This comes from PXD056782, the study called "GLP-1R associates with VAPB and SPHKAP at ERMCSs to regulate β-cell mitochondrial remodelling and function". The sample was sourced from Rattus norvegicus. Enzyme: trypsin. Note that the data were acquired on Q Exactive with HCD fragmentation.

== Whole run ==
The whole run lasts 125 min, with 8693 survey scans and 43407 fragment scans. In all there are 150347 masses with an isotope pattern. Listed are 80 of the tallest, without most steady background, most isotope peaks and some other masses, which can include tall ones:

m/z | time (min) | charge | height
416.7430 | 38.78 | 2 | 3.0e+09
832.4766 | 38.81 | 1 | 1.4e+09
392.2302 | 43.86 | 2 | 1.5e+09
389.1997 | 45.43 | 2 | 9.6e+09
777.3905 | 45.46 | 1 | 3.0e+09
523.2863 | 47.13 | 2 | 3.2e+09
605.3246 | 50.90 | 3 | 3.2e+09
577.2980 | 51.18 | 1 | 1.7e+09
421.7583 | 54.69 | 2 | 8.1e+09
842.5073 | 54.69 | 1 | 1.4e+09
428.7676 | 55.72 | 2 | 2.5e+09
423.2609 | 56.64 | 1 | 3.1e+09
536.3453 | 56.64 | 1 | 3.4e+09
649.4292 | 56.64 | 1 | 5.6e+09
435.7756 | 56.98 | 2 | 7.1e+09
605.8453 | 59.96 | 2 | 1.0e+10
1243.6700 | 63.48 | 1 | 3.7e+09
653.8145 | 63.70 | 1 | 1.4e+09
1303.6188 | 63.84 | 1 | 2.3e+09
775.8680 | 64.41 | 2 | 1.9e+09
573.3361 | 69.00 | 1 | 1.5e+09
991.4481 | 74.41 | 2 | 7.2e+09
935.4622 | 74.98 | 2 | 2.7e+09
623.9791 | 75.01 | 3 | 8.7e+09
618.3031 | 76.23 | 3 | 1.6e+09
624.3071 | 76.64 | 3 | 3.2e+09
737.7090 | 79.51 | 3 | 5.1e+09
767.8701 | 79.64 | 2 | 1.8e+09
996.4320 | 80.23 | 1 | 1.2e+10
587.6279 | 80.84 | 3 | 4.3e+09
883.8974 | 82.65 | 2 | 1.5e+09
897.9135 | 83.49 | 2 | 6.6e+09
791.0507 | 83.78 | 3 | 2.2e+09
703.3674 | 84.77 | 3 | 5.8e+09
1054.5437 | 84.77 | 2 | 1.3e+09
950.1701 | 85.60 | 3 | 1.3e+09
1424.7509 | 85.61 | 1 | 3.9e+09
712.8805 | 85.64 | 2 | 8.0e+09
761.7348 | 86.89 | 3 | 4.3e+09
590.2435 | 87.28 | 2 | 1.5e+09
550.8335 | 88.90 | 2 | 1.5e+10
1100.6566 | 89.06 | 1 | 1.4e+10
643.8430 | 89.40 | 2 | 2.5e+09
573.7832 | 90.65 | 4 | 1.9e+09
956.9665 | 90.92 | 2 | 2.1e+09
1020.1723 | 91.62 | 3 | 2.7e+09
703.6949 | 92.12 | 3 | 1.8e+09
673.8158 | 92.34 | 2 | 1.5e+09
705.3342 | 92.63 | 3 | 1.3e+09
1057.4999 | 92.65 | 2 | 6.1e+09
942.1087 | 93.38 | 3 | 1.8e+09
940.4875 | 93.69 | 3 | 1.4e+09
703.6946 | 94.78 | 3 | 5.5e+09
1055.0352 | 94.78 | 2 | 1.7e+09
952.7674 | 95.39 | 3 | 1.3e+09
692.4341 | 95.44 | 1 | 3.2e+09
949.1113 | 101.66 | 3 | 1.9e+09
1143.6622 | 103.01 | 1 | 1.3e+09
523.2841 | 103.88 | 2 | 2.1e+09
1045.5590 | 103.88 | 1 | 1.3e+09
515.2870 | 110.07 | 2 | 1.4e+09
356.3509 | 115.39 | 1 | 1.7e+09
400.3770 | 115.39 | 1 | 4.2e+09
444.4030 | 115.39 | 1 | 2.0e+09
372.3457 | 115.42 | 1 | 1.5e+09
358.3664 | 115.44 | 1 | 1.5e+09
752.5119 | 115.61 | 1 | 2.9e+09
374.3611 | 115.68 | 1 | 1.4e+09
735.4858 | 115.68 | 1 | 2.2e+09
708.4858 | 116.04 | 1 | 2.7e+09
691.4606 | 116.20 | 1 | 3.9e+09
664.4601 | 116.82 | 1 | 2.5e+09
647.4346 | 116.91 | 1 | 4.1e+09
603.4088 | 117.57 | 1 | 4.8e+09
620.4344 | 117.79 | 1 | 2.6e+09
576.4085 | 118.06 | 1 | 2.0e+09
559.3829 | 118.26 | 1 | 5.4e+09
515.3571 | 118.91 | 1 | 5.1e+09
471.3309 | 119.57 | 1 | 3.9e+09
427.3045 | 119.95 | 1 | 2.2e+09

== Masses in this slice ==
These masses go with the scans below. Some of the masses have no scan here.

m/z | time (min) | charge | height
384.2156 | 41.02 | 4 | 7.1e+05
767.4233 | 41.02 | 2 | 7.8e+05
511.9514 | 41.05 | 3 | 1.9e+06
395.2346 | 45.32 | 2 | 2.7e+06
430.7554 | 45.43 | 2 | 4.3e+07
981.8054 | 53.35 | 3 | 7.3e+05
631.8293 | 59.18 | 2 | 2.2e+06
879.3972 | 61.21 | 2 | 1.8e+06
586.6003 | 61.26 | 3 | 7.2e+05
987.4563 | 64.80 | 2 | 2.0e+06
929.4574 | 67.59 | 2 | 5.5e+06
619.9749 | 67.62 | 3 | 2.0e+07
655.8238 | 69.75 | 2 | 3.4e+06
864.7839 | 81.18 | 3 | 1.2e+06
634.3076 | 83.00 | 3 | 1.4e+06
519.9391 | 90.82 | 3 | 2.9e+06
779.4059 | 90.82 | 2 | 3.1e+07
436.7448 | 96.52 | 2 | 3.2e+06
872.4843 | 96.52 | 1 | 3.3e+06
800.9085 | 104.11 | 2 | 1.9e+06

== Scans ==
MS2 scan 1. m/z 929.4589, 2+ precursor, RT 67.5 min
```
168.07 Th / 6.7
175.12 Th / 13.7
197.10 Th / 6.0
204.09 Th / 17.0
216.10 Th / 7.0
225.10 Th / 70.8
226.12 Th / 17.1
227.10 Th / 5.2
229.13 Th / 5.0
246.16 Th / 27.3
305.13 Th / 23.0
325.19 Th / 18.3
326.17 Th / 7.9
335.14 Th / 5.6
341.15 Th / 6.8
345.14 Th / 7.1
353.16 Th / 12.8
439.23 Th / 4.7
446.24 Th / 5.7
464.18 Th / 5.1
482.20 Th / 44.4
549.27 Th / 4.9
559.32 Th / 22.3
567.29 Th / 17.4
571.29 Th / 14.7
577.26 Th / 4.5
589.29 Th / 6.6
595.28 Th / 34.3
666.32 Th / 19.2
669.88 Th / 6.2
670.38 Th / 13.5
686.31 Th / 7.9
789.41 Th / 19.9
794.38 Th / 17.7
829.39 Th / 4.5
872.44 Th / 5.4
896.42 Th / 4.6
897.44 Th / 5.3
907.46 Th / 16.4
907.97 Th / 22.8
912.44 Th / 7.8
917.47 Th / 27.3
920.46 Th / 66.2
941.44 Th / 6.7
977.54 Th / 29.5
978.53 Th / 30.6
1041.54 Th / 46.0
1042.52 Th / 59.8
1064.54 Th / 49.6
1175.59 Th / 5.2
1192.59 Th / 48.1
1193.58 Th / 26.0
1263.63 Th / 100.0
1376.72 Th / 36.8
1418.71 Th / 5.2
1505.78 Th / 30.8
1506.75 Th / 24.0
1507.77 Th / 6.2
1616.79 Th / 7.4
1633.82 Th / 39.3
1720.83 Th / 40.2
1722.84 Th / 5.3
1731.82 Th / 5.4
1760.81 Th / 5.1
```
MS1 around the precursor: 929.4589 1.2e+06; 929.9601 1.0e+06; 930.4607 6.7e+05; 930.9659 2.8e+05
Interpretation: HSQEIAQFQTELAEAR
Est. probability: 99%
Fragment matches:
mz,ion
175.12,y1
246.16,y2
446.24,y4
559.32,y5
789.41,y7
917.47,y8
1064.54,y9
1192.59,y10
1263.63,y11
1376.72,y12
1633.82,y14
1720.83,y15
225.10,b2
353.16,b3
482.20,b4
595.28,b5
666.32,b6
794.38,b7
941.44,b8
229.13,y2-NH3
1616.79,y14-NH3
335.14,b3-H2O
464.18,b4-H2O
577.26,b5-H2O
197.10,a2
567.29,a5
920.46,precursor-H2O(2+)
216.10,SQ internal
345.14,SQE internal

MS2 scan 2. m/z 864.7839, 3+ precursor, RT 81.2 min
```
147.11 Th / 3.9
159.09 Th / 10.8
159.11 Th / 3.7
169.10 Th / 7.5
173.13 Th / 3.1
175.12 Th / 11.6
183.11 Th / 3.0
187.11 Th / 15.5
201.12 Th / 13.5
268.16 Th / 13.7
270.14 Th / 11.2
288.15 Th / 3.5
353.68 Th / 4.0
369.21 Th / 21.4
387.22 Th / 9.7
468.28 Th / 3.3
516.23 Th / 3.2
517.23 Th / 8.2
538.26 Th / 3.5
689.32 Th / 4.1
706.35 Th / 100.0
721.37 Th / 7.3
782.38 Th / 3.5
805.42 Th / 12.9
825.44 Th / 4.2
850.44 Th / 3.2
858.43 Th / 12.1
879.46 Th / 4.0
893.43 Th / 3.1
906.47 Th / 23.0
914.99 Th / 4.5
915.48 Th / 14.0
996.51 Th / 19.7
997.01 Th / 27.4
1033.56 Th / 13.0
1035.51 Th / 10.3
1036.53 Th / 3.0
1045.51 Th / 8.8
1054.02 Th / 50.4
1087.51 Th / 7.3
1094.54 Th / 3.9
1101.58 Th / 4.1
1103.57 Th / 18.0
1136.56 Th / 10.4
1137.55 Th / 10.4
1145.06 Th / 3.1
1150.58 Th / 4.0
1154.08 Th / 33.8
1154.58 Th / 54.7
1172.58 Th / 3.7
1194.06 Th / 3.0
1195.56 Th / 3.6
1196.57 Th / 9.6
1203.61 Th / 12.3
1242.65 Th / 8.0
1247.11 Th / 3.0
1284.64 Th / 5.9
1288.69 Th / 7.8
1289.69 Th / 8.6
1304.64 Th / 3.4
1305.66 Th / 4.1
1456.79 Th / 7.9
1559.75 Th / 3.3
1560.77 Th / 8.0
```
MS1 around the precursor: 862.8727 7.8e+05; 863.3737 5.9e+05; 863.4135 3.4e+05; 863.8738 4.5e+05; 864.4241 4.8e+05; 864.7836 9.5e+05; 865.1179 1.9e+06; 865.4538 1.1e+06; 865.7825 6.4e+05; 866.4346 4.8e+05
Interpretation: VSVTVDYIRPASPATETVPAFSER
Est. probability: 99%
Fragment matches:
mz,ion
175.12,y1
538.26,y4
706.35,y6
353.68,y6(2+)
805.42,y7
906.47,y8
1035.51,y9
1136.56,y10
1304.64,y12
1559.75,y15
858.43,y16(2+)
914.99,y17(2+)
996.51,y18(2+)
1054.02,y19(2+)
1103.57,y20(2+)
1154.08,y21(2+)
1203.61,y22(2+)
1247.11,y23(2+)
187.11,b2
387.22,b4
1033.56,b9
1288.69,b12
1456.79,b14
1101.58,b21(2+)
689.32,y6-NH3
1045.51,y19-NH3(2+)
1094.54,y20-H2O(2+)
1145.06,y21-H2O(2+)
169.10,b2-H2O
268.16,b3-H2O
369.21,b4-H2O
468.28,b5-H2O
159.11,a2
173.13,VT-CO internal
183.11,VT-H2O internal
201.12,VT internal
270.14,PAT internal
288.15,SVT internal
997.01,y18(2+) M+1
1137.55,y10 M+1
1154.58,y21(2+) M+1
1289.69,b12 M+1

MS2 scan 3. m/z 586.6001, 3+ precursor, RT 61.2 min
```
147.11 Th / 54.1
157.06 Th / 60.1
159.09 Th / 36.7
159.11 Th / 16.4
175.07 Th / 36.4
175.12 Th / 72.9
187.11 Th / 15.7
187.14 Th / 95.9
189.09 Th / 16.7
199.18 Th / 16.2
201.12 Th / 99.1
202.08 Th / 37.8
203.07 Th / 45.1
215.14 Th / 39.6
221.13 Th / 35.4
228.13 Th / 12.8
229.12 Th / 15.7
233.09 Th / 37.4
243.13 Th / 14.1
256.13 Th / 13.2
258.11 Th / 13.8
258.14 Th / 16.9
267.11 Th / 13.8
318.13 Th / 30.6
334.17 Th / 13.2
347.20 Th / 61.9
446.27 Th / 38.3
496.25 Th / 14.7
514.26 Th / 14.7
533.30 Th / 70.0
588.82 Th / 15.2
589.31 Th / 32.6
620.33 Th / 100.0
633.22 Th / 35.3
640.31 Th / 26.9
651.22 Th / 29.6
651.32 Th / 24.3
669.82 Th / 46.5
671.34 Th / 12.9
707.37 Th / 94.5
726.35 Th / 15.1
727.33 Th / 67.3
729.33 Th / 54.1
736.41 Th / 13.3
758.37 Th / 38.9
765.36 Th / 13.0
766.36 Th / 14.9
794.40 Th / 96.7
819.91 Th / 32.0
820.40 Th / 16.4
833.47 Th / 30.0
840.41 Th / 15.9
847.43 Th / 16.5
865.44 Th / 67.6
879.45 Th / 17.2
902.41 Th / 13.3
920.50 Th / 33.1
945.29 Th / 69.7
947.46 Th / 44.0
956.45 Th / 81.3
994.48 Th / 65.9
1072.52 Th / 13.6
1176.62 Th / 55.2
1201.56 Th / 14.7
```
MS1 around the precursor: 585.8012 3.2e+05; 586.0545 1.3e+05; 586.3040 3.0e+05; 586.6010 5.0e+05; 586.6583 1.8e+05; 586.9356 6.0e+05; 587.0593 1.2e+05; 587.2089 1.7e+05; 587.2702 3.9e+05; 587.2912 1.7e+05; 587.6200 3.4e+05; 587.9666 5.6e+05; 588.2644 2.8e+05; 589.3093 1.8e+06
Interpretation: SDSETMIEASSSSVATR
Est. probability: 99%
Fragment matches:
mz,ion
175.12,y1
347.20,y3
446.27,y4
533.30,y5
620.33,y6
707.37,y7
794.40,y8
865.44,y9
994.48,y10
203.07,b2
651.22,b6
847.43,y9-H2O
633.22,b6-H2O
175.07,a2
258.14,SVA internal
318.13,SET internal

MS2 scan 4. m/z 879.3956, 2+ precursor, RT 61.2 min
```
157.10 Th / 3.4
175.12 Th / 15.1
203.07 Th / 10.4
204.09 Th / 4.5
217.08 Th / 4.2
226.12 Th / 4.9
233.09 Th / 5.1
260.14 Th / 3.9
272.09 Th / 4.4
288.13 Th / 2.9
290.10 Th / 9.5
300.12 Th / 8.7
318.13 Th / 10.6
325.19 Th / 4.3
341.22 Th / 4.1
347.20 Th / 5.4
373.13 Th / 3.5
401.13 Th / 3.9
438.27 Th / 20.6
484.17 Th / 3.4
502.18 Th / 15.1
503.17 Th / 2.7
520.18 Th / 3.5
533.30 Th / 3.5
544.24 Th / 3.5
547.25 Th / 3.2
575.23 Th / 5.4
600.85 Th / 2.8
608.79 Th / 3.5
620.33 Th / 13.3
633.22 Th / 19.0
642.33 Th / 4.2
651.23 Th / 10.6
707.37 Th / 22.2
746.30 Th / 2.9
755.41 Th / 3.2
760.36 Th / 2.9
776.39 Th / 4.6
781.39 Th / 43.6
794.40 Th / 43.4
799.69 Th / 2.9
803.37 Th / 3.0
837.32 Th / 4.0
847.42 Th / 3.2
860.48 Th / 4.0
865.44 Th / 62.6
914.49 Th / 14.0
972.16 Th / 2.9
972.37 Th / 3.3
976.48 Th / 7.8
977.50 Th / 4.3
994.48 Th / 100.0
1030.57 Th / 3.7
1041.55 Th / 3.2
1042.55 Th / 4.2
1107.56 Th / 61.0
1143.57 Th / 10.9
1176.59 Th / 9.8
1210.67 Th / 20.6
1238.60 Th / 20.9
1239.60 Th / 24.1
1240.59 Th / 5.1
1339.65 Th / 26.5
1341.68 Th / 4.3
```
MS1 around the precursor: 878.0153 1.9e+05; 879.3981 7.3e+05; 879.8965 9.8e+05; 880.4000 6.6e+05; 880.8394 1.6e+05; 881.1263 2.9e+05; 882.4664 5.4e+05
Same neutral mass as scan 3, at another charge and at about the same time. Shared peaks include that scan's y1, y3, y5, y6, y7, y8, y9 and y10.
Interpretation: SDSETMIEASSSSVATR
Est. probability: 99%
Fragment matches:
mz,ion
175.12,y1
347.20,y3
533.30,y5
620.33,y6
707.37,y7
794.40,y8
865.44,y9
994.48,y10
1107.56,y11
1238.60,y12
1339.65,y13
203.07,b2
290.10,b3
520.18,b5
651.23,b6
776.39,y8-H2O
847.42,y9-H2O
976.48,y10-H2O
272.09,b3-H2O
401.13,b4-H2O
502.18,b5-H2O
633.22,b6-H2O
746.30,b7-H2O
217.08,SE internal
233.09,TM internal
300.12,SET-H2O internal
318.13,SET internal
1239.60,y12 M+1

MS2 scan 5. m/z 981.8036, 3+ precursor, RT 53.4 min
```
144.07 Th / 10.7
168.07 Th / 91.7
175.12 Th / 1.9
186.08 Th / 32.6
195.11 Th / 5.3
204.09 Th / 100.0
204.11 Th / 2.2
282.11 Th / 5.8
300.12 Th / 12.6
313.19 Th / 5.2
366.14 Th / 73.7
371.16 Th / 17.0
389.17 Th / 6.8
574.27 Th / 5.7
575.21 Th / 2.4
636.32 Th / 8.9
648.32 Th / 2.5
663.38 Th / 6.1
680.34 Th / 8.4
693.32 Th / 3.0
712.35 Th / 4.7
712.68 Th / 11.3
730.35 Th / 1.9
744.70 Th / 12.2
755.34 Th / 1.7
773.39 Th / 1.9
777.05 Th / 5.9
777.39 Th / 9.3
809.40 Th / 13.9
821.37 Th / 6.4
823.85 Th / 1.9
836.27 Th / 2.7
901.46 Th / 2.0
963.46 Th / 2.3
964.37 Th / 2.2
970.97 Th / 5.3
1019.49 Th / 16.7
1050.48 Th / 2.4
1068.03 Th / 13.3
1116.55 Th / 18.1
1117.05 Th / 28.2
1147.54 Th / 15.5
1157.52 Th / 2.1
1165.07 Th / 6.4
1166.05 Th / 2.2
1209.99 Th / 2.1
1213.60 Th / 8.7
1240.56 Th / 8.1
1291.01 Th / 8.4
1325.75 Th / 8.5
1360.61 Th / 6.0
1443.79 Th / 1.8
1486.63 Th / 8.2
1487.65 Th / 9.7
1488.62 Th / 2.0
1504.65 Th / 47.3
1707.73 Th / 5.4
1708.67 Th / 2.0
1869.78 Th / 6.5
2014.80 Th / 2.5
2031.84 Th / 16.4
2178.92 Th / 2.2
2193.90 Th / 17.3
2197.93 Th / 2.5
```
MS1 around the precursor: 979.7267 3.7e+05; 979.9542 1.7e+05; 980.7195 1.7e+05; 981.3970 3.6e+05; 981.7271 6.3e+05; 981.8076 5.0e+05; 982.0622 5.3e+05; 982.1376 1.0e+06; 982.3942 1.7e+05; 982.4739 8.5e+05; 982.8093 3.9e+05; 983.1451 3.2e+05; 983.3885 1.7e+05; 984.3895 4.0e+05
Interpretation: [+42.0106]-SSTAEPPPPPPPESAPSKPSAAGAGGSSSGNK
Est. probability: 90%
Fragment matches:
mz,ion
693.32,y8
821.37,y10
963.46,y12
1050.48,y13
1147.54,y14
574.27,y14(2+)
730.35,y17(2+)
809.40,y19(2+)
970.97,y22(2+)
1019.49,y23(2+)
1068.03,y24(2+)
1116.55,y25(2+)
1165.07,y26(2+)
1213.60,y27(2+)
389.17,b4
300.12,b3-H2O
371.16,b4-H2O
1117.05,b24-H2O(2+)
313.19,PSK internal

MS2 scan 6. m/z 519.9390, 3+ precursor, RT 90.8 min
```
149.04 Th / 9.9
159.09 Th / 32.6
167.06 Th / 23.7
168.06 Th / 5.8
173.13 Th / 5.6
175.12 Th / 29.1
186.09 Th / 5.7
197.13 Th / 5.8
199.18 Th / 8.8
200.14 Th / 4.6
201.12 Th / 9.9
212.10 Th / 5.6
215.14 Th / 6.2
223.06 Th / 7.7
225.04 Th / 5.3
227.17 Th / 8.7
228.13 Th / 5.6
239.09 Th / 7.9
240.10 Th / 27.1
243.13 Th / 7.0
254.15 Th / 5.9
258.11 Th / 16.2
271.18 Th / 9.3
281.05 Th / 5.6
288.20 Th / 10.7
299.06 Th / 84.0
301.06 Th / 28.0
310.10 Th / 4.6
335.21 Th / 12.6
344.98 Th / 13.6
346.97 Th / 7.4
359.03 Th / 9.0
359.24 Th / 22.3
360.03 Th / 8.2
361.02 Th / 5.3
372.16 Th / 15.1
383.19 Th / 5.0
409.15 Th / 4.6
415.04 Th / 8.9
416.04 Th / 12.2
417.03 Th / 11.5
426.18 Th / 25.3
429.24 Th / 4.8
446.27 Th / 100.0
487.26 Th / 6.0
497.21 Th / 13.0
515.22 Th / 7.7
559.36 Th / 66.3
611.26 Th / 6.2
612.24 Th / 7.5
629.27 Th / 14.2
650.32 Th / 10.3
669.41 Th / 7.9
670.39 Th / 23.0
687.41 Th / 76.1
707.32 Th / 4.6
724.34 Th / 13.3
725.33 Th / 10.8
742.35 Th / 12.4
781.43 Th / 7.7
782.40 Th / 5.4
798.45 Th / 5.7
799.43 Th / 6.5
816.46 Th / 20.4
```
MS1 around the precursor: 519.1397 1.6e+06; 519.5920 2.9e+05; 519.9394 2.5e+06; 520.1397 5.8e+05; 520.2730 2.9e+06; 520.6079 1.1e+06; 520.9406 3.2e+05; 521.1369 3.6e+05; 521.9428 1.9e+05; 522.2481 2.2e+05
Interpretation: EQWANLEQLSAIR
Est. probability: 99%
Fragment matches:
mz,ion
175.12,y1
288.20,y2
359.24,y3
446.27,y4
559.36,y5
687.41,y6
816.46,y7
258.11,b2
515.22,b4
629.27,b5
742.35,b6
271.18,y2-NH3
429.24,y4-NH3
669.41,y6-H2O
670.39,y6-NH3
335.21,y6-H2O(2+)
798.45,y7-H2O
799.43,y7-NH3
240.10,b2-H2O
426.18,b3-H2O
497.21,b4-H2O
611.26,b5-H2O
612.24,b5-NH3
724.34,b6-H2O
725.33,b6-NH3
173.13,LS-CO internal
186.09,AN internal
200.14,NL-CO internal
201.12,LS internal
215.14,LE-CO internal
228.13,NL internal
243.13,LE internal
372.16,WAN internal
159.09,immonium W

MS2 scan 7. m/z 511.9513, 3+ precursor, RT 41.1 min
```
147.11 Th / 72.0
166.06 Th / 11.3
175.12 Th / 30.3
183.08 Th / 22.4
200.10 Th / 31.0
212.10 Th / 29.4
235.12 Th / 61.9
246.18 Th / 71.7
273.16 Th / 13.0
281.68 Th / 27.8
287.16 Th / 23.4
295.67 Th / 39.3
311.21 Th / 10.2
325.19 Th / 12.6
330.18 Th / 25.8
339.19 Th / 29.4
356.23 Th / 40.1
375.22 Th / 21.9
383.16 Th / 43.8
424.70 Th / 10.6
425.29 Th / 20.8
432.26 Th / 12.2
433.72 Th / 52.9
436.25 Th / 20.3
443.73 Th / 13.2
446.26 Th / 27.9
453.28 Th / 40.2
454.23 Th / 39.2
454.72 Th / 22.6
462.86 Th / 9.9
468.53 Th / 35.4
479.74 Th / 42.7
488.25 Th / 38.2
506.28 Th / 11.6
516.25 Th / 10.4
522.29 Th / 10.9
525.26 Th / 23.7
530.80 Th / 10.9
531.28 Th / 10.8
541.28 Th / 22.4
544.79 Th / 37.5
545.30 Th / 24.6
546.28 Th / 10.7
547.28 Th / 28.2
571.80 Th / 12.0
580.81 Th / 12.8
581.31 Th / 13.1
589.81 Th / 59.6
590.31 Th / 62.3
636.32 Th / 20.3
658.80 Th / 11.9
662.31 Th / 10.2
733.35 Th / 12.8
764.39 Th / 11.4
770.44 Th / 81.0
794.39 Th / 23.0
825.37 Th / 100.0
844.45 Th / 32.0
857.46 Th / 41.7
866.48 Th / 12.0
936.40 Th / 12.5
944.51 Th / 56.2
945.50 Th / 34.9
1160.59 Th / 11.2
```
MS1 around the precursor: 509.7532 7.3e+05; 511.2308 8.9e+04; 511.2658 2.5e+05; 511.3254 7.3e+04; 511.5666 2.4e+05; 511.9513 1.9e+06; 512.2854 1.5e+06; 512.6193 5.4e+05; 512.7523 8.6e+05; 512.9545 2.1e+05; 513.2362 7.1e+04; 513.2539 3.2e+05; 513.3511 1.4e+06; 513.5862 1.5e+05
Interpretation: KGAVPHSSPNLAEVK
Est. probability: 99%
Fragment matches:
mz,ion
147.11,y1
246.18,y2
375.22,y3
446.26,y4
770.44,y7
857.46,y8
944.51,y9
541.28,y10(2+)
589.81,y11(2+)
356.23,b4
453.28,b5
295.67,b6(2+)
339.19,b7(2+)
764.39,b8
488.25,b10(2+)
544.79,b11(2+)
1160.59,y11-H2O
580.81,y11-H2O(2+)
436.25,b5-NH3
287.16,b6-NH3(2+)
330.18,b7-H2O(2+)
479.74,b10-NH3(2+)
571.80,b12-NH3(2+)
636.32,b13-NH3(2+)
425.29,a5
506.28,precursor-NH3(3+)
212.10,PN internal
235.12,PH internal
325.19,PNL internal
525.26,PNLAE internal
581.31,y11-H2O(2+) M+1
590.31,y11(2+) M+1

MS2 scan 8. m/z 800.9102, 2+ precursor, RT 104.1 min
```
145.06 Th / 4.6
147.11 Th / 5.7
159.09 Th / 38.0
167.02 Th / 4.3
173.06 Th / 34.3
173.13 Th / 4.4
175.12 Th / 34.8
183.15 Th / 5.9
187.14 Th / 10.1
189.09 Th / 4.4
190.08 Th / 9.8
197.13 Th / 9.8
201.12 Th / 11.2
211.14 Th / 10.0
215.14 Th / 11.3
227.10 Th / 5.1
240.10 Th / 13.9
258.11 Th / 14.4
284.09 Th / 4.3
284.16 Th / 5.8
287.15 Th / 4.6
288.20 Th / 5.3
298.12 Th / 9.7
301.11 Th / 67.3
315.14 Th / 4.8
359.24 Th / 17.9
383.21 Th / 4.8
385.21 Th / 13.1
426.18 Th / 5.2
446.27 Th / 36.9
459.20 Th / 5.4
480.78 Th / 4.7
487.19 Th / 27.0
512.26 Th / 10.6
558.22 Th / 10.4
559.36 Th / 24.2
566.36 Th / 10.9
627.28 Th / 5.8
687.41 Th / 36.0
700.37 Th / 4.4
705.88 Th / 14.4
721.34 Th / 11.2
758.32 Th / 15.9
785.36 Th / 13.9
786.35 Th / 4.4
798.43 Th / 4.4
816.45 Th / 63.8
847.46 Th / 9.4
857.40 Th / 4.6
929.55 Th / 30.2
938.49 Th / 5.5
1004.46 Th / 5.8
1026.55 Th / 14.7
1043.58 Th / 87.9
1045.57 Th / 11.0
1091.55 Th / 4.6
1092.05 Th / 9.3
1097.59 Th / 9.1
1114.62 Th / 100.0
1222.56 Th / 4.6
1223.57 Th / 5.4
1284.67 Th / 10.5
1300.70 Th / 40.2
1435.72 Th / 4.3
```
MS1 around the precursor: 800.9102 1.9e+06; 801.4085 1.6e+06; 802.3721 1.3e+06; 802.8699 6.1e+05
Compared with scan 6, the neutral mass is about 43.01 Da heavier. Recurring here: that scan's y1, y2, y3, y4, y5, y6 and y7. Moved by the same mass: scan 6's b2 to 301.11, b4 to 558.22, b6 to 785.36.
Interpretation: [+43.0058]-EQWANLEQLSAIR
Est. probability: 90%
Fragment matches:
mz,ion
175.12,y1
288.20,y2
359.24,y3
446.27,y4
559.36,y5
687.41,y6
816.45,y7
929.55,y8
1043.58,y9
1114.62,y10
1300.70,y11
173.06,b1
301.11,b2
487.19,b3
558.22,b4
785.36,b6
1026.55,y9-NH3
1097.59,y10-NH3
705.88,y12-H2O(2+)
284.09,b2-NH3
145.06,a1
459.20,a3
173.13,LS-CO internal
201.12,LS internal
240.10,EQ-H2O internal
258.11,EQ internal
287.15,QW-CO internal
315.14,QW internal
159.09,immonium W

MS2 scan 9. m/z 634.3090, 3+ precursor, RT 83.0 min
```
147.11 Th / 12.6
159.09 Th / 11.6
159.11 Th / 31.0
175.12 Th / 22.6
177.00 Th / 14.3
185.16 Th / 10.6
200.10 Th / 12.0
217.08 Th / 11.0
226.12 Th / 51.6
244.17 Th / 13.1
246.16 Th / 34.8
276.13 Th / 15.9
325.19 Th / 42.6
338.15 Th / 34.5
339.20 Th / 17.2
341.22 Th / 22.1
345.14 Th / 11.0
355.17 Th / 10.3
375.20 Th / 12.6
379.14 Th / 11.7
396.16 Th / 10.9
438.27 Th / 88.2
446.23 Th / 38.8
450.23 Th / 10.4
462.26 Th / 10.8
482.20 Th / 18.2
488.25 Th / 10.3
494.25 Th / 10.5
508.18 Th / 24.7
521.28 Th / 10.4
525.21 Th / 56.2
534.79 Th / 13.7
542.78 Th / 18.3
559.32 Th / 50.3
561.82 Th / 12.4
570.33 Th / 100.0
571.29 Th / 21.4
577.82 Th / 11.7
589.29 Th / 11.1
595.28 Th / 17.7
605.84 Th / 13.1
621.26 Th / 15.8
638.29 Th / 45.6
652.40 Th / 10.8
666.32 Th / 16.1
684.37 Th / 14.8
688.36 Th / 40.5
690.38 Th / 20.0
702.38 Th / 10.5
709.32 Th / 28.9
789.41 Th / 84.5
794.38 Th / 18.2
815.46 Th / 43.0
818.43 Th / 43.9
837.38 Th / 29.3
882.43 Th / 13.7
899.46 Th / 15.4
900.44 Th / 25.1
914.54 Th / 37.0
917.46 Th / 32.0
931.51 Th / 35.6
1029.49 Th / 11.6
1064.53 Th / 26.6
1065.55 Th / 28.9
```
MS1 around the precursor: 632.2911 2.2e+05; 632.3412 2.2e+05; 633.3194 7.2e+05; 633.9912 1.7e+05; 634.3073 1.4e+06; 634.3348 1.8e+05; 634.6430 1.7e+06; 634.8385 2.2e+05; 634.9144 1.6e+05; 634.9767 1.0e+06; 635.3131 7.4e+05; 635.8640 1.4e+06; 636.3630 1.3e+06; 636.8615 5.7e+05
Relative to scan 1, the neutral mass is about 43.00 Da heavier. Recurring here: scan 1's y1, y2, y4, y5, y7, y8 and y9. Moved by the same mass: that scan's b3 to 396.16, b4 to 525.21, b5 to 638.29, b6 to 709.32, b7 to 837.38.
Interpretation: [+43.0058]-HSQEIAQFQTELAEAR
Est. probability: 85%
Fragment matches:
mz,ion
175.12,y1
246.16,y2
375.20,y3
446.23,y4
559.32,y5
688.36,y6
789.41,y7
917.46,y8
1064.53,y9
396.16,b3
525.21,b4
638.29,b5
709.32,b6
355.17,b6(2+)
837.38,b7
899.46,y8-H2O
900.44,y8-NH3
450.23,y8-H2O(2+)
379.14,b3-NH3
508.18,b4-NH3
621.26,b5-NH3
345.14,SQE internal

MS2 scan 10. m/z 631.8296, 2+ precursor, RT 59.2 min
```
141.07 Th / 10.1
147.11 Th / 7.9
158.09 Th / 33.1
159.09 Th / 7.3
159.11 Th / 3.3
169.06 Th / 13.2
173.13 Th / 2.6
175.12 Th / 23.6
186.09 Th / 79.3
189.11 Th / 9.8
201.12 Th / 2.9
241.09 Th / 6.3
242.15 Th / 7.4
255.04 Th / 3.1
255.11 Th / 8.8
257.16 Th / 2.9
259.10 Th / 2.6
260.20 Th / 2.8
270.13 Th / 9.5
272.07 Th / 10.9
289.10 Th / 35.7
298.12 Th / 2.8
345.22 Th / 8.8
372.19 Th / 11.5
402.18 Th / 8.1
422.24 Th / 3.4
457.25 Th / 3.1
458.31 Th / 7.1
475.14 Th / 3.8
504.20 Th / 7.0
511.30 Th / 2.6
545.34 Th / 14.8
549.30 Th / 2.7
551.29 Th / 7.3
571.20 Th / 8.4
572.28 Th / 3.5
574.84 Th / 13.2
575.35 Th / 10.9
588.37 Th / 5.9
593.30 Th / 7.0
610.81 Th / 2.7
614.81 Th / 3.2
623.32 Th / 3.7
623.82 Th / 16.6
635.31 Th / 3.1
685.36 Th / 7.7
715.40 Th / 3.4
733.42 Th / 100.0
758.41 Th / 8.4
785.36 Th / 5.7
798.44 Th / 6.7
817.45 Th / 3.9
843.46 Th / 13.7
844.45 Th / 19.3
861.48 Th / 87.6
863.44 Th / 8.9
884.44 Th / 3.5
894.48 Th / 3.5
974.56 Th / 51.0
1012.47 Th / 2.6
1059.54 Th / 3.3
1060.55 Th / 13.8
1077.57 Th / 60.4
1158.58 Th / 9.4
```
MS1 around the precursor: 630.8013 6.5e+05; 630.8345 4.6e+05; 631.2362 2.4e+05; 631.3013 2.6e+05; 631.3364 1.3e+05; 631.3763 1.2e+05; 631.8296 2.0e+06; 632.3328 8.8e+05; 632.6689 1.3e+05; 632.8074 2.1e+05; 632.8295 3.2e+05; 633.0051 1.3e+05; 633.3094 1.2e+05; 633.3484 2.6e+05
Interpretation: NACLQTSSLAVR
Est. probability: 99%
Fragment matches:
mz,ion
175.12,y1
345.22,y3
458.31,y4
545.34,y5
733.42,y7
861.48,y8
974.56,y9
1077.57,y10
186.09,b2
289.10,b3
402.18,b4
257.16,y2-NH3
843.46,y8-H2O
844.45,y8-NH3
422.24,y8-H2O(2+)
1060.55,y10-NH3
169.06,b2-NH3
272.07,b3-NH3
158.09,a2
623.32,precursor-NH3(2+)
173.13,SL-CO internal
201.12,SL internal
242.15,LQ internal

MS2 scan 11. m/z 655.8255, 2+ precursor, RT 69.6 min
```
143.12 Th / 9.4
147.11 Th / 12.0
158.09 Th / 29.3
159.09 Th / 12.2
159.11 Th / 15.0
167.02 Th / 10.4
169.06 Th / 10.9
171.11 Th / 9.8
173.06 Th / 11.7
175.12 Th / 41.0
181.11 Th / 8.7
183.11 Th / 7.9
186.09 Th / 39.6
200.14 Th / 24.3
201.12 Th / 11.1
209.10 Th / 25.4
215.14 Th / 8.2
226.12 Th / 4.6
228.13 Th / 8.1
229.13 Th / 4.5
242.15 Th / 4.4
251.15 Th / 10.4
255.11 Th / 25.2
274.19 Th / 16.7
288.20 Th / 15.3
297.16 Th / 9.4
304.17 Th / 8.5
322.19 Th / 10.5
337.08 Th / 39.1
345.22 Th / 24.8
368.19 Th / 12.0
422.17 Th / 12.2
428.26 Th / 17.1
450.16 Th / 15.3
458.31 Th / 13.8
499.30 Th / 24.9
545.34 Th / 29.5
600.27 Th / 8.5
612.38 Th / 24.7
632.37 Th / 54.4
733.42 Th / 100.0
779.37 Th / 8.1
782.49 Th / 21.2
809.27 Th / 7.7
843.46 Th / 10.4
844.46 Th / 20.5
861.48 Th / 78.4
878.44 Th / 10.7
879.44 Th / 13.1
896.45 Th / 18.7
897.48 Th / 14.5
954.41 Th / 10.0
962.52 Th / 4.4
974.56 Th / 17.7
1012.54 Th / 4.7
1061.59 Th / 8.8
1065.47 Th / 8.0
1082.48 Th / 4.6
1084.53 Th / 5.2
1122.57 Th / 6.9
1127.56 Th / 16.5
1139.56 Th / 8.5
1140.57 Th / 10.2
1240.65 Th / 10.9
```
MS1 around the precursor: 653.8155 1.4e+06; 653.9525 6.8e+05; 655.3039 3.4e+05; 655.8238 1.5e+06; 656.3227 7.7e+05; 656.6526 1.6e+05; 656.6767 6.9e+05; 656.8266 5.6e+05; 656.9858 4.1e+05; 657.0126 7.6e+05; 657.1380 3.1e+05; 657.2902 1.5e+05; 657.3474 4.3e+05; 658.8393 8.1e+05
Compared with scan 10, the neutral mass is about 47.99 Da heavier. The peaks in common include scan 10's b2, y1, y3, y4, y5, y7, y8 and y9. Shifted by that mass: scan 10's b3 to 337.08, b4 to 450.16.
Interpretation: NAC[+47.9847]LQTSSLAVR
Est. probability: 90%
Fragment matches:
mz,ion
175.12,y1
274.19,y2
345.22,y3
458.31,y4
545.34,y5
632.37,y6
733.42,y7
861.48,y8
974.56,y9
186.09,b2
337.08,b3
450.16,b4
843.46,y8-H2O
169.06,b2-NH3
158.09,a2
422.17,a4
143.12,AV-CO internal
171.11,AV internal
183.11,SL-H2O internal
201.12,SL internal
242.15,LQ internal

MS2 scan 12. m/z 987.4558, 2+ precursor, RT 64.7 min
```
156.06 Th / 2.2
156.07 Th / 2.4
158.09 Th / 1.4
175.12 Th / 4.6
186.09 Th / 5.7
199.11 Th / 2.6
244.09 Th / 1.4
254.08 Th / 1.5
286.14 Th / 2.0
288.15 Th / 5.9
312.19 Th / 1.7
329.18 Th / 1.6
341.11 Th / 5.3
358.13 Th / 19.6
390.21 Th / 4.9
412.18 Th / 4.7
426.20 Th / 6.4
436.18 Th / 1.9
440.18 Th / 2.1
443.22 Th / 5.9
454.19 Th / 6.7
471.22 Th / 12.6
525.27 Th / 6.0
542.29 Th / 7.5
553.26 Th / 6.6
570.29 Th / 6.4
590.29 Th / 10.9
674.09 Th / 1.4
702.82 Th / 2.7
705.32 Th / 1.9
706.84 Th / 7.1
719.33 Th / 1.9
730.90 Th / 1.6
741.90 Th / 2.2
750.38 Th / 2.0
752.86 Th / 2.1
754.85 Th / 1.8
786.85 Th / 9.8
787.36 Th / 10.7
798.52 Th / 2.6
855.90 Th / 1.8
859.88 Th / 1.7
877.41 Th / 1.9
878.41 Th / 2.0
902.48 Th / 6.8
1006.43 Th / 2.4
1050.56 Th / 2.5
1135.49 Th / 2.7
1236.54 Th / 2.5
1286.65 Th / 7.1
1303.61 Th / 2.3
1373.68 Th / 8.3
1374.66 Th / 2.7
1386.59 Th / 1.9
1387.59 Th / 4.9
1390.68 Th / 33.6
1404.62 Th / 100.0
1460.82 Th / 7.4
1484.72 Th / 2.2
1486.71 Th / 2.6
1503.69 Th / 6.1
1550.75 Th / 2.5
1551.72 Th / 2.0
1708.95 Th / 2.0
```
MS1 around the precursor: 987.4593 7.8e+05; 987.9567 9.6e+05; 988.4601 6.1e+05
Interpretation: NAGDLVPATEETADAESGAR
Est. probability: 99%
Fragment matches:
mz,ion
175.12,y1
390.21,y4
590.29,y6
705.32,y7
877.41,y9
1006.43,y10
1135.49,y11
1236.54,y12
1404.62,y14
702.82,y14(2+)
1503.69,y15
186.09,b2
358.13,b4
471.22,b5
570.29,b6
1387.59,y14-NH3
341.11,b4-NH3
454.19,b5-NH3
553.26,b6-NH3
158.09,a2
443.22,a5
542.29,a6
244.09,AGD internal
286.14,GDL internal
878.41,y9 M+1

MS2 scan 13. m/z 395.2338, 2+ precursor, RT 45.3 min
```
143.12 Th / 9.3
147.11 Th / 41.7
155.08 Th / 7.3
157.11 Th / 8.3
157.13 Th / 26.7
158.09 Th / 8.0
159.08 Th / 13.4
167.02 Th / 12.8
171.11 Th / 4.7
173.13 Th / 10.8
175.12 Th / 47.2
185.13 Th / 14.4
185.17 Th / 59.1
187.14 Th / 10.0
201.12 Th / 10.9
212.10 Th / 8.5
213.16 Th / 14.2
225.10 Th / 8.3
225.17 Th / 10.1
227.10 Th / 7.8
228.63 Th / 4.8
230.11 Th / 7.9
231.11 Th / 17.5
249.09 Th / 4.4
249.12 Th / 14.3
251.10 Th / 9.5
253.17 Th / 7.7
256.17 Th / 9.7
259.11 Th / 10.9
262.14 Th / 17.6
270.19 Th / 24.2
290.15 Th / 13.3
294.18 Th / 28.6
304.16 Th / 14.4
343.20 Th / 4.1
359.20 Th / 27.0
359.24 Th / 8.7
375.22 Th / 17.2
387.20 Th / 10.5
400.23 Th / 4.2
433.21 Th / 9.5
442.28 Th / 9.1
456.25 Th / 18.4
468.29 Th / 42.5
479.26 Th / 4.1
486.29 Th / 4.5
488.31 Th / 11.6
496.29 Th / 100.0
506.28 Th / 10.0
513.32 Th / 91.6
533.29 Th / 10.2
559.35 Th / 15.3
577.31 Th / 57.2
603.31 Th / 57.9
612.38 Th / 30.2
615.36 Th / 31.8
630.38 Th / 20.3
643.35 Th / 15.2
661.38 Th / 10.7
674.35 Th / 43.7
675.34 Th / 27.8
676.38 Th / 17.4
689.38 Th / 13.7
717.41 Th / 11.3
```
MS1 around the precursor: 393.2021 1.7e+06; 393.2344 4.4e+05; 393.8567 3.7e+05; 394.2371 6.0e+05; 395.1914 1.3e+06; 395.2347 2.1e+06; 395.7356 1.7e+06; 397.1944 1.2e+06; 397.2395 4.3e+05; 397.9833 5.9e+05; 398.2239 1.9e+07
Interpretation: IVAM[+15.9949]IAR
Est. probability: 90%
Fragment matches:
mz,ion
175.12,y1
359.24,y3
506.28,y4
577.31,y5
676.38,y6
213.16,b2
615.36,b6
157.11,y1-H2O
158.09,y1-NH3
442.28,y4-CH4SO
612.38,y6-CH4SO
185.17,a2

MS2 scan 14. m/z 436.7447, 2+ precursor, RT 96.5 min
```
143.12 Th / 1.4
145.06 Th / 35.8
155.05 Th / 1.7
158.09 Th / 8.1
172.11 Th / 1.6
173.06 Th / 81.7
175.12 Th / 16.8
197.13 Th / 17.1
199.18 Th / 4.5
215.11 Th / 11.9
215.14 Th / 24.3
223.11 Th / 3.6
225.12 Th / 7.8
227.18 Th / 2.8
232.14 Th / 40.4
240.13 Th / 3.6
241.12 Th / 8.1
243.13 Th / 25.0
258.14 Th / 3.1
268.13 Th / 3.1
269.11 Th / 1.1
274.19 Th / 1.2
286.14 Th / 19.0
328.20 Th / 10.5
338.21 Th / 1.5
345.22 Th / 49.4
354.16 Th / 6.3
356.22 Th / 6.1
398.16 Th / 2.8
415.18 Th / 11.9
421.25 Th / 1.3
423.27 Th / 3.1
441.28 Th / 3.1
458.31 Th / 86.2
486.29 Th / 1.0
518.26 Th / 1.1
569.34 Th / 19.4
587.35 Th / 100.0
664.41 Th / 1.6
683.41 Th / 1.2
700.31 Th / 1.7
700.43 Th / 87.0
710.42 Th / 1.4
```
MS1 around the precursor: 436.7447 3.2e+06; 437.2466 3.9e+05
Interpretation: [+43.0058]-ELELLGR
Est. probability: 90%
Fragment matches:
mz,ion
175.12,y1
232.14,y2
345.22,y3
458.31,y4
587.35,y5
700.43,y6
173.06,b1
286.14,b2
415.18,b3
158.09,y1-NH3
215.11,y2-NH3
328.20,y3-NH3
441.28,y4-NH3
569.34,y5-H2O
683.41,y6-NH3
268.13,b2-H2O
145.06,a1
258.14,a2
199.18,LL-CO internal
215.14,LE-CO internal
225.12,LE-H2O internal
227.18,LL internal
243.13,LE internal
338.21,LEL-H2O internal
356.22,LEL internal

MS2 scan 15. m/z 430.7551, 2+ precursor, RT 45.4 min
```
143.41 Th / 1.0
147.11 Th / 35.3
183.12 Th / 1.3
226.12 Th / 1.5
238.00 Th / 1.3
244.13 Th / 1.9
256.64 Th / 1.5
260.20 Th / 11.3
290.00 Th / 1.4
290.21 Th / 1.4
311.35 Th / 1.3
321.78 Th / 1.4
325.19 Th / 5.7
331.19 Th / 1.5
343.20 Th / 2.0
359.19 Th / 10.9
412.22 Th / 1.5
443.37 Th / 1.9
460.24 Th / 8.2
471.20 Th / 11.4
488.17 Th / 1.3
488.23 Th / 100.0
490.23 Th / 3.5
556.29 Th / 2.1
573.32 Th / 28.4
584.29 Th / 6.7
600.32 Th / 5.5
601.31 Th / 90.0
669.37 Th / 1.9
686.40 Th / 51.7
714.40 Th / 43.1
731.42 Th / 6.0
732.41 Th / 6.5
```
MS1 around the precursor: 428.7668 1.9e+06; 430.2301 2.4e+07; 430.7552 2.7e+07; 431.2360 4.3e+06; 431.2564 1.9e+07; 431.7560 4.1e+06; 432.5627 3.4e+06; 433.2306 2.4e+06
Interpretation: RAMELLK
Est. probability: 60%
Fragment matches:
mz,ion
147.11,y1
260.20,y2
359.19,b3
488.23,b4
601.31,b5
714.40,b6
471.20,b4-NH3
584.29,b5-NH3
331.19,a3
460.24,a4
573.32,a5
686.40,a6

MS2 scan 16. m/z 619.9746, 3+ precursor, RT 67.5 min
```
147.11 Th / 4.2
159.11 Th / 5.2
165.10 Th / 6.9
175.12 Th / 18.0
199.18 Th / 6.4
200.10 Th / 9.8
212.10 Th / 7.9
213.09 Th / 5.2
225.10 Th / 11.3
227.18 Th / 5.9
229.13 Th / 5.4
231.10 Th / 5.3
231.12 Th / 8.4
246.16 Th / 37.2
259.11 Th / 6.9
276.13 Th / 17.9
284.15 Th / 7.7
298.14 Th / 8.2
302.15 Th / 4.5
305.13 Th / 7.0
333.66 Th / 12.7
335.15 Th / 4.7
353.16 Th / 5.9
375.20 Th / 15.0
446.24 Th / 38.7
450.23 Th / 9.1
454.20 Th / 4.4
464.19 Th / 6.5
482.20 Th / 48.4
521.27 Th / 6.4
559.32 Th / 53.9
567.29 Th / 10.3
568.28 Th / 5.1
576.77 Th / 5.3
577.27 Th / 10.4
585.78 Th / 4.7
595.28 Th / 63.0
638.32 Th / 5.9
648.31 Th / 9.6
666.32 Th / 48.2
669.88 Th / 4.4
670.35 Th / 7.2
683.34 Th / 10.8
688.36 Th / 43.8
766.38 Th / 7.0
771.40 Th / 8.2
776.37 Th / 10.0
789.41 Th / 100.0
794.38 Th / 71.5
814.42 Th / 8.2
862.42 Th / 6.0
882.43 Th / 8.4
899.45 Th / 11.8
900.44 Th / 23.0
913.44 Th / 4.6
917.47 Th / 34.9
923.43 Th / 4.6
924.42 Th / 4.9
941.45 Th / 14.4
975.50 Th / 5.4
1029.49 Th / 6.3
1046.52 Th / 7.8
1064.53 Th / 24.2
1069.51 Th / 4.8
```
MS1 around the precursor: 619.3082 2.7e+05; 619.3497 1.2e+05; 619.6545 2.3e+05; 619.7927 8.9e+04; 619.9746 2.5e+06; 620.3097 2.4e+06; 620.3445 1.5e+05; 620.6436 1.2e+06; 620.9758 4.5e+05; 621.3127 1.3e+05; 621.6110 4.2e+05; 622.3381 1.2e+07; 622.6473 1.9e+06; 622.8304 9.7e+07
The same neutral mass as scan 1, at another charge and at about the same time. Shared peaks include that scan's b8, y1, y2, y4, y5, y7, y8 and y9.
Interpretation: HSQEIAQFQTELAEAR
Est. probability: 99%
Fragment matches:
mz,ion
175.12,y1
246.16,y2
375.20,y3
446.24,y4
559.32,y5
688.36,y6
789.41,y7
917.47,y8
1064.53,y9
225.10,b2
353.16,b3
482.20,b4
595.28,b5
298.14,b5(2+)
666.32,b6
333.66,b6(2+)
794.38,b7
941.45,b8
1069.51,b9
585.78,b10(2+)
229.13,y2-NH3
670.35,y6-H2O
771.40,y7-H2O
899.45,y8-H2O
900.44,y8-NH3
450.23,y8-H2O(2+)
1046.52,y9-H2O
335.15,b3-H2O
464.19,b4-H2O
577.27,b5-H2O
648.31,b6-H2O
776.37,b7-H2O
923.43,b8-H2O
924.42,b8-NH3
576.77,b10-H2O(2+)
454.20,a4
567.29,a5
638.32,a6
766.38,a7
200.10,AQ internal
213.09,TE-H2O internal
231.10,TE internal
276.13,QF internal

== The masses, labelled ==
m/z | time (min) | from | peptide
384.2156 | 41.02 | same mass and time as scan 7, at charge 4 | KGAVPHSSPNLAEVK
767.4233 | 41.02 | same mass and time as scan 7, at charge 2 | KGAVPHSSPNLAEVK
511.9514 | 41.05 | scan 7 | KGAVPHSSPNLAEVK
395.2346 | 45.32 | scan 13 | IVAM[+15.9949]IAR
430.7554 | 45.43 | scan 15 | RAMELLK (uncertain)
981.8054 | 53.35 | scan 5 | [+42.0106]-SSTAEPPPPPPPESAPSKPSAAGAGGSSSGNK
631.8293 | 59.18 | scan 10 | NACLQTSSLAVR
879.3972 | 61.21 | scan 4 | SDSETMIEASSSSVATR
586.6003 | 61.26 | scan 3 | SDSETMIEASSSSVATR
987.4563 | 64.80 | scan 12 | NAGDLVPATEETADAESGAR
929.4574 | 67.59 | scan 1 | HSQEIAQFQTELAEAR
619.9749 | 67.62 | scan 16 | HSQEIAQFQTELAEAR
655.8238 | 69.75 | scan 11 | NAC[+47.9847]LQTSSLAVR
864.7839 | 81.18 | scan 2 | VSVTVDYIRPASPATETVPAFSER
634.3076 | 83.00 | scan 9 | [+43.0058]-HSQEIAQFQTELAEAR
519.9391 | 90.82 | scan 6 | EQWANLEQLSAIR
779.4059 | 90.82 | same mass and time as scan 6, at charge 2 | EQWANLEQLSAIR
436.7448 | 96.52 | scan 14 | [+43.0058]-ELELLGR
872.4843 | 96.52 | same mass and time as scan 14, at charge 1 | [+43.0058]-ELELLGR
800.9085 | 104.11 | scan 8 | [+43.0058]-EQWANLEQLSAIR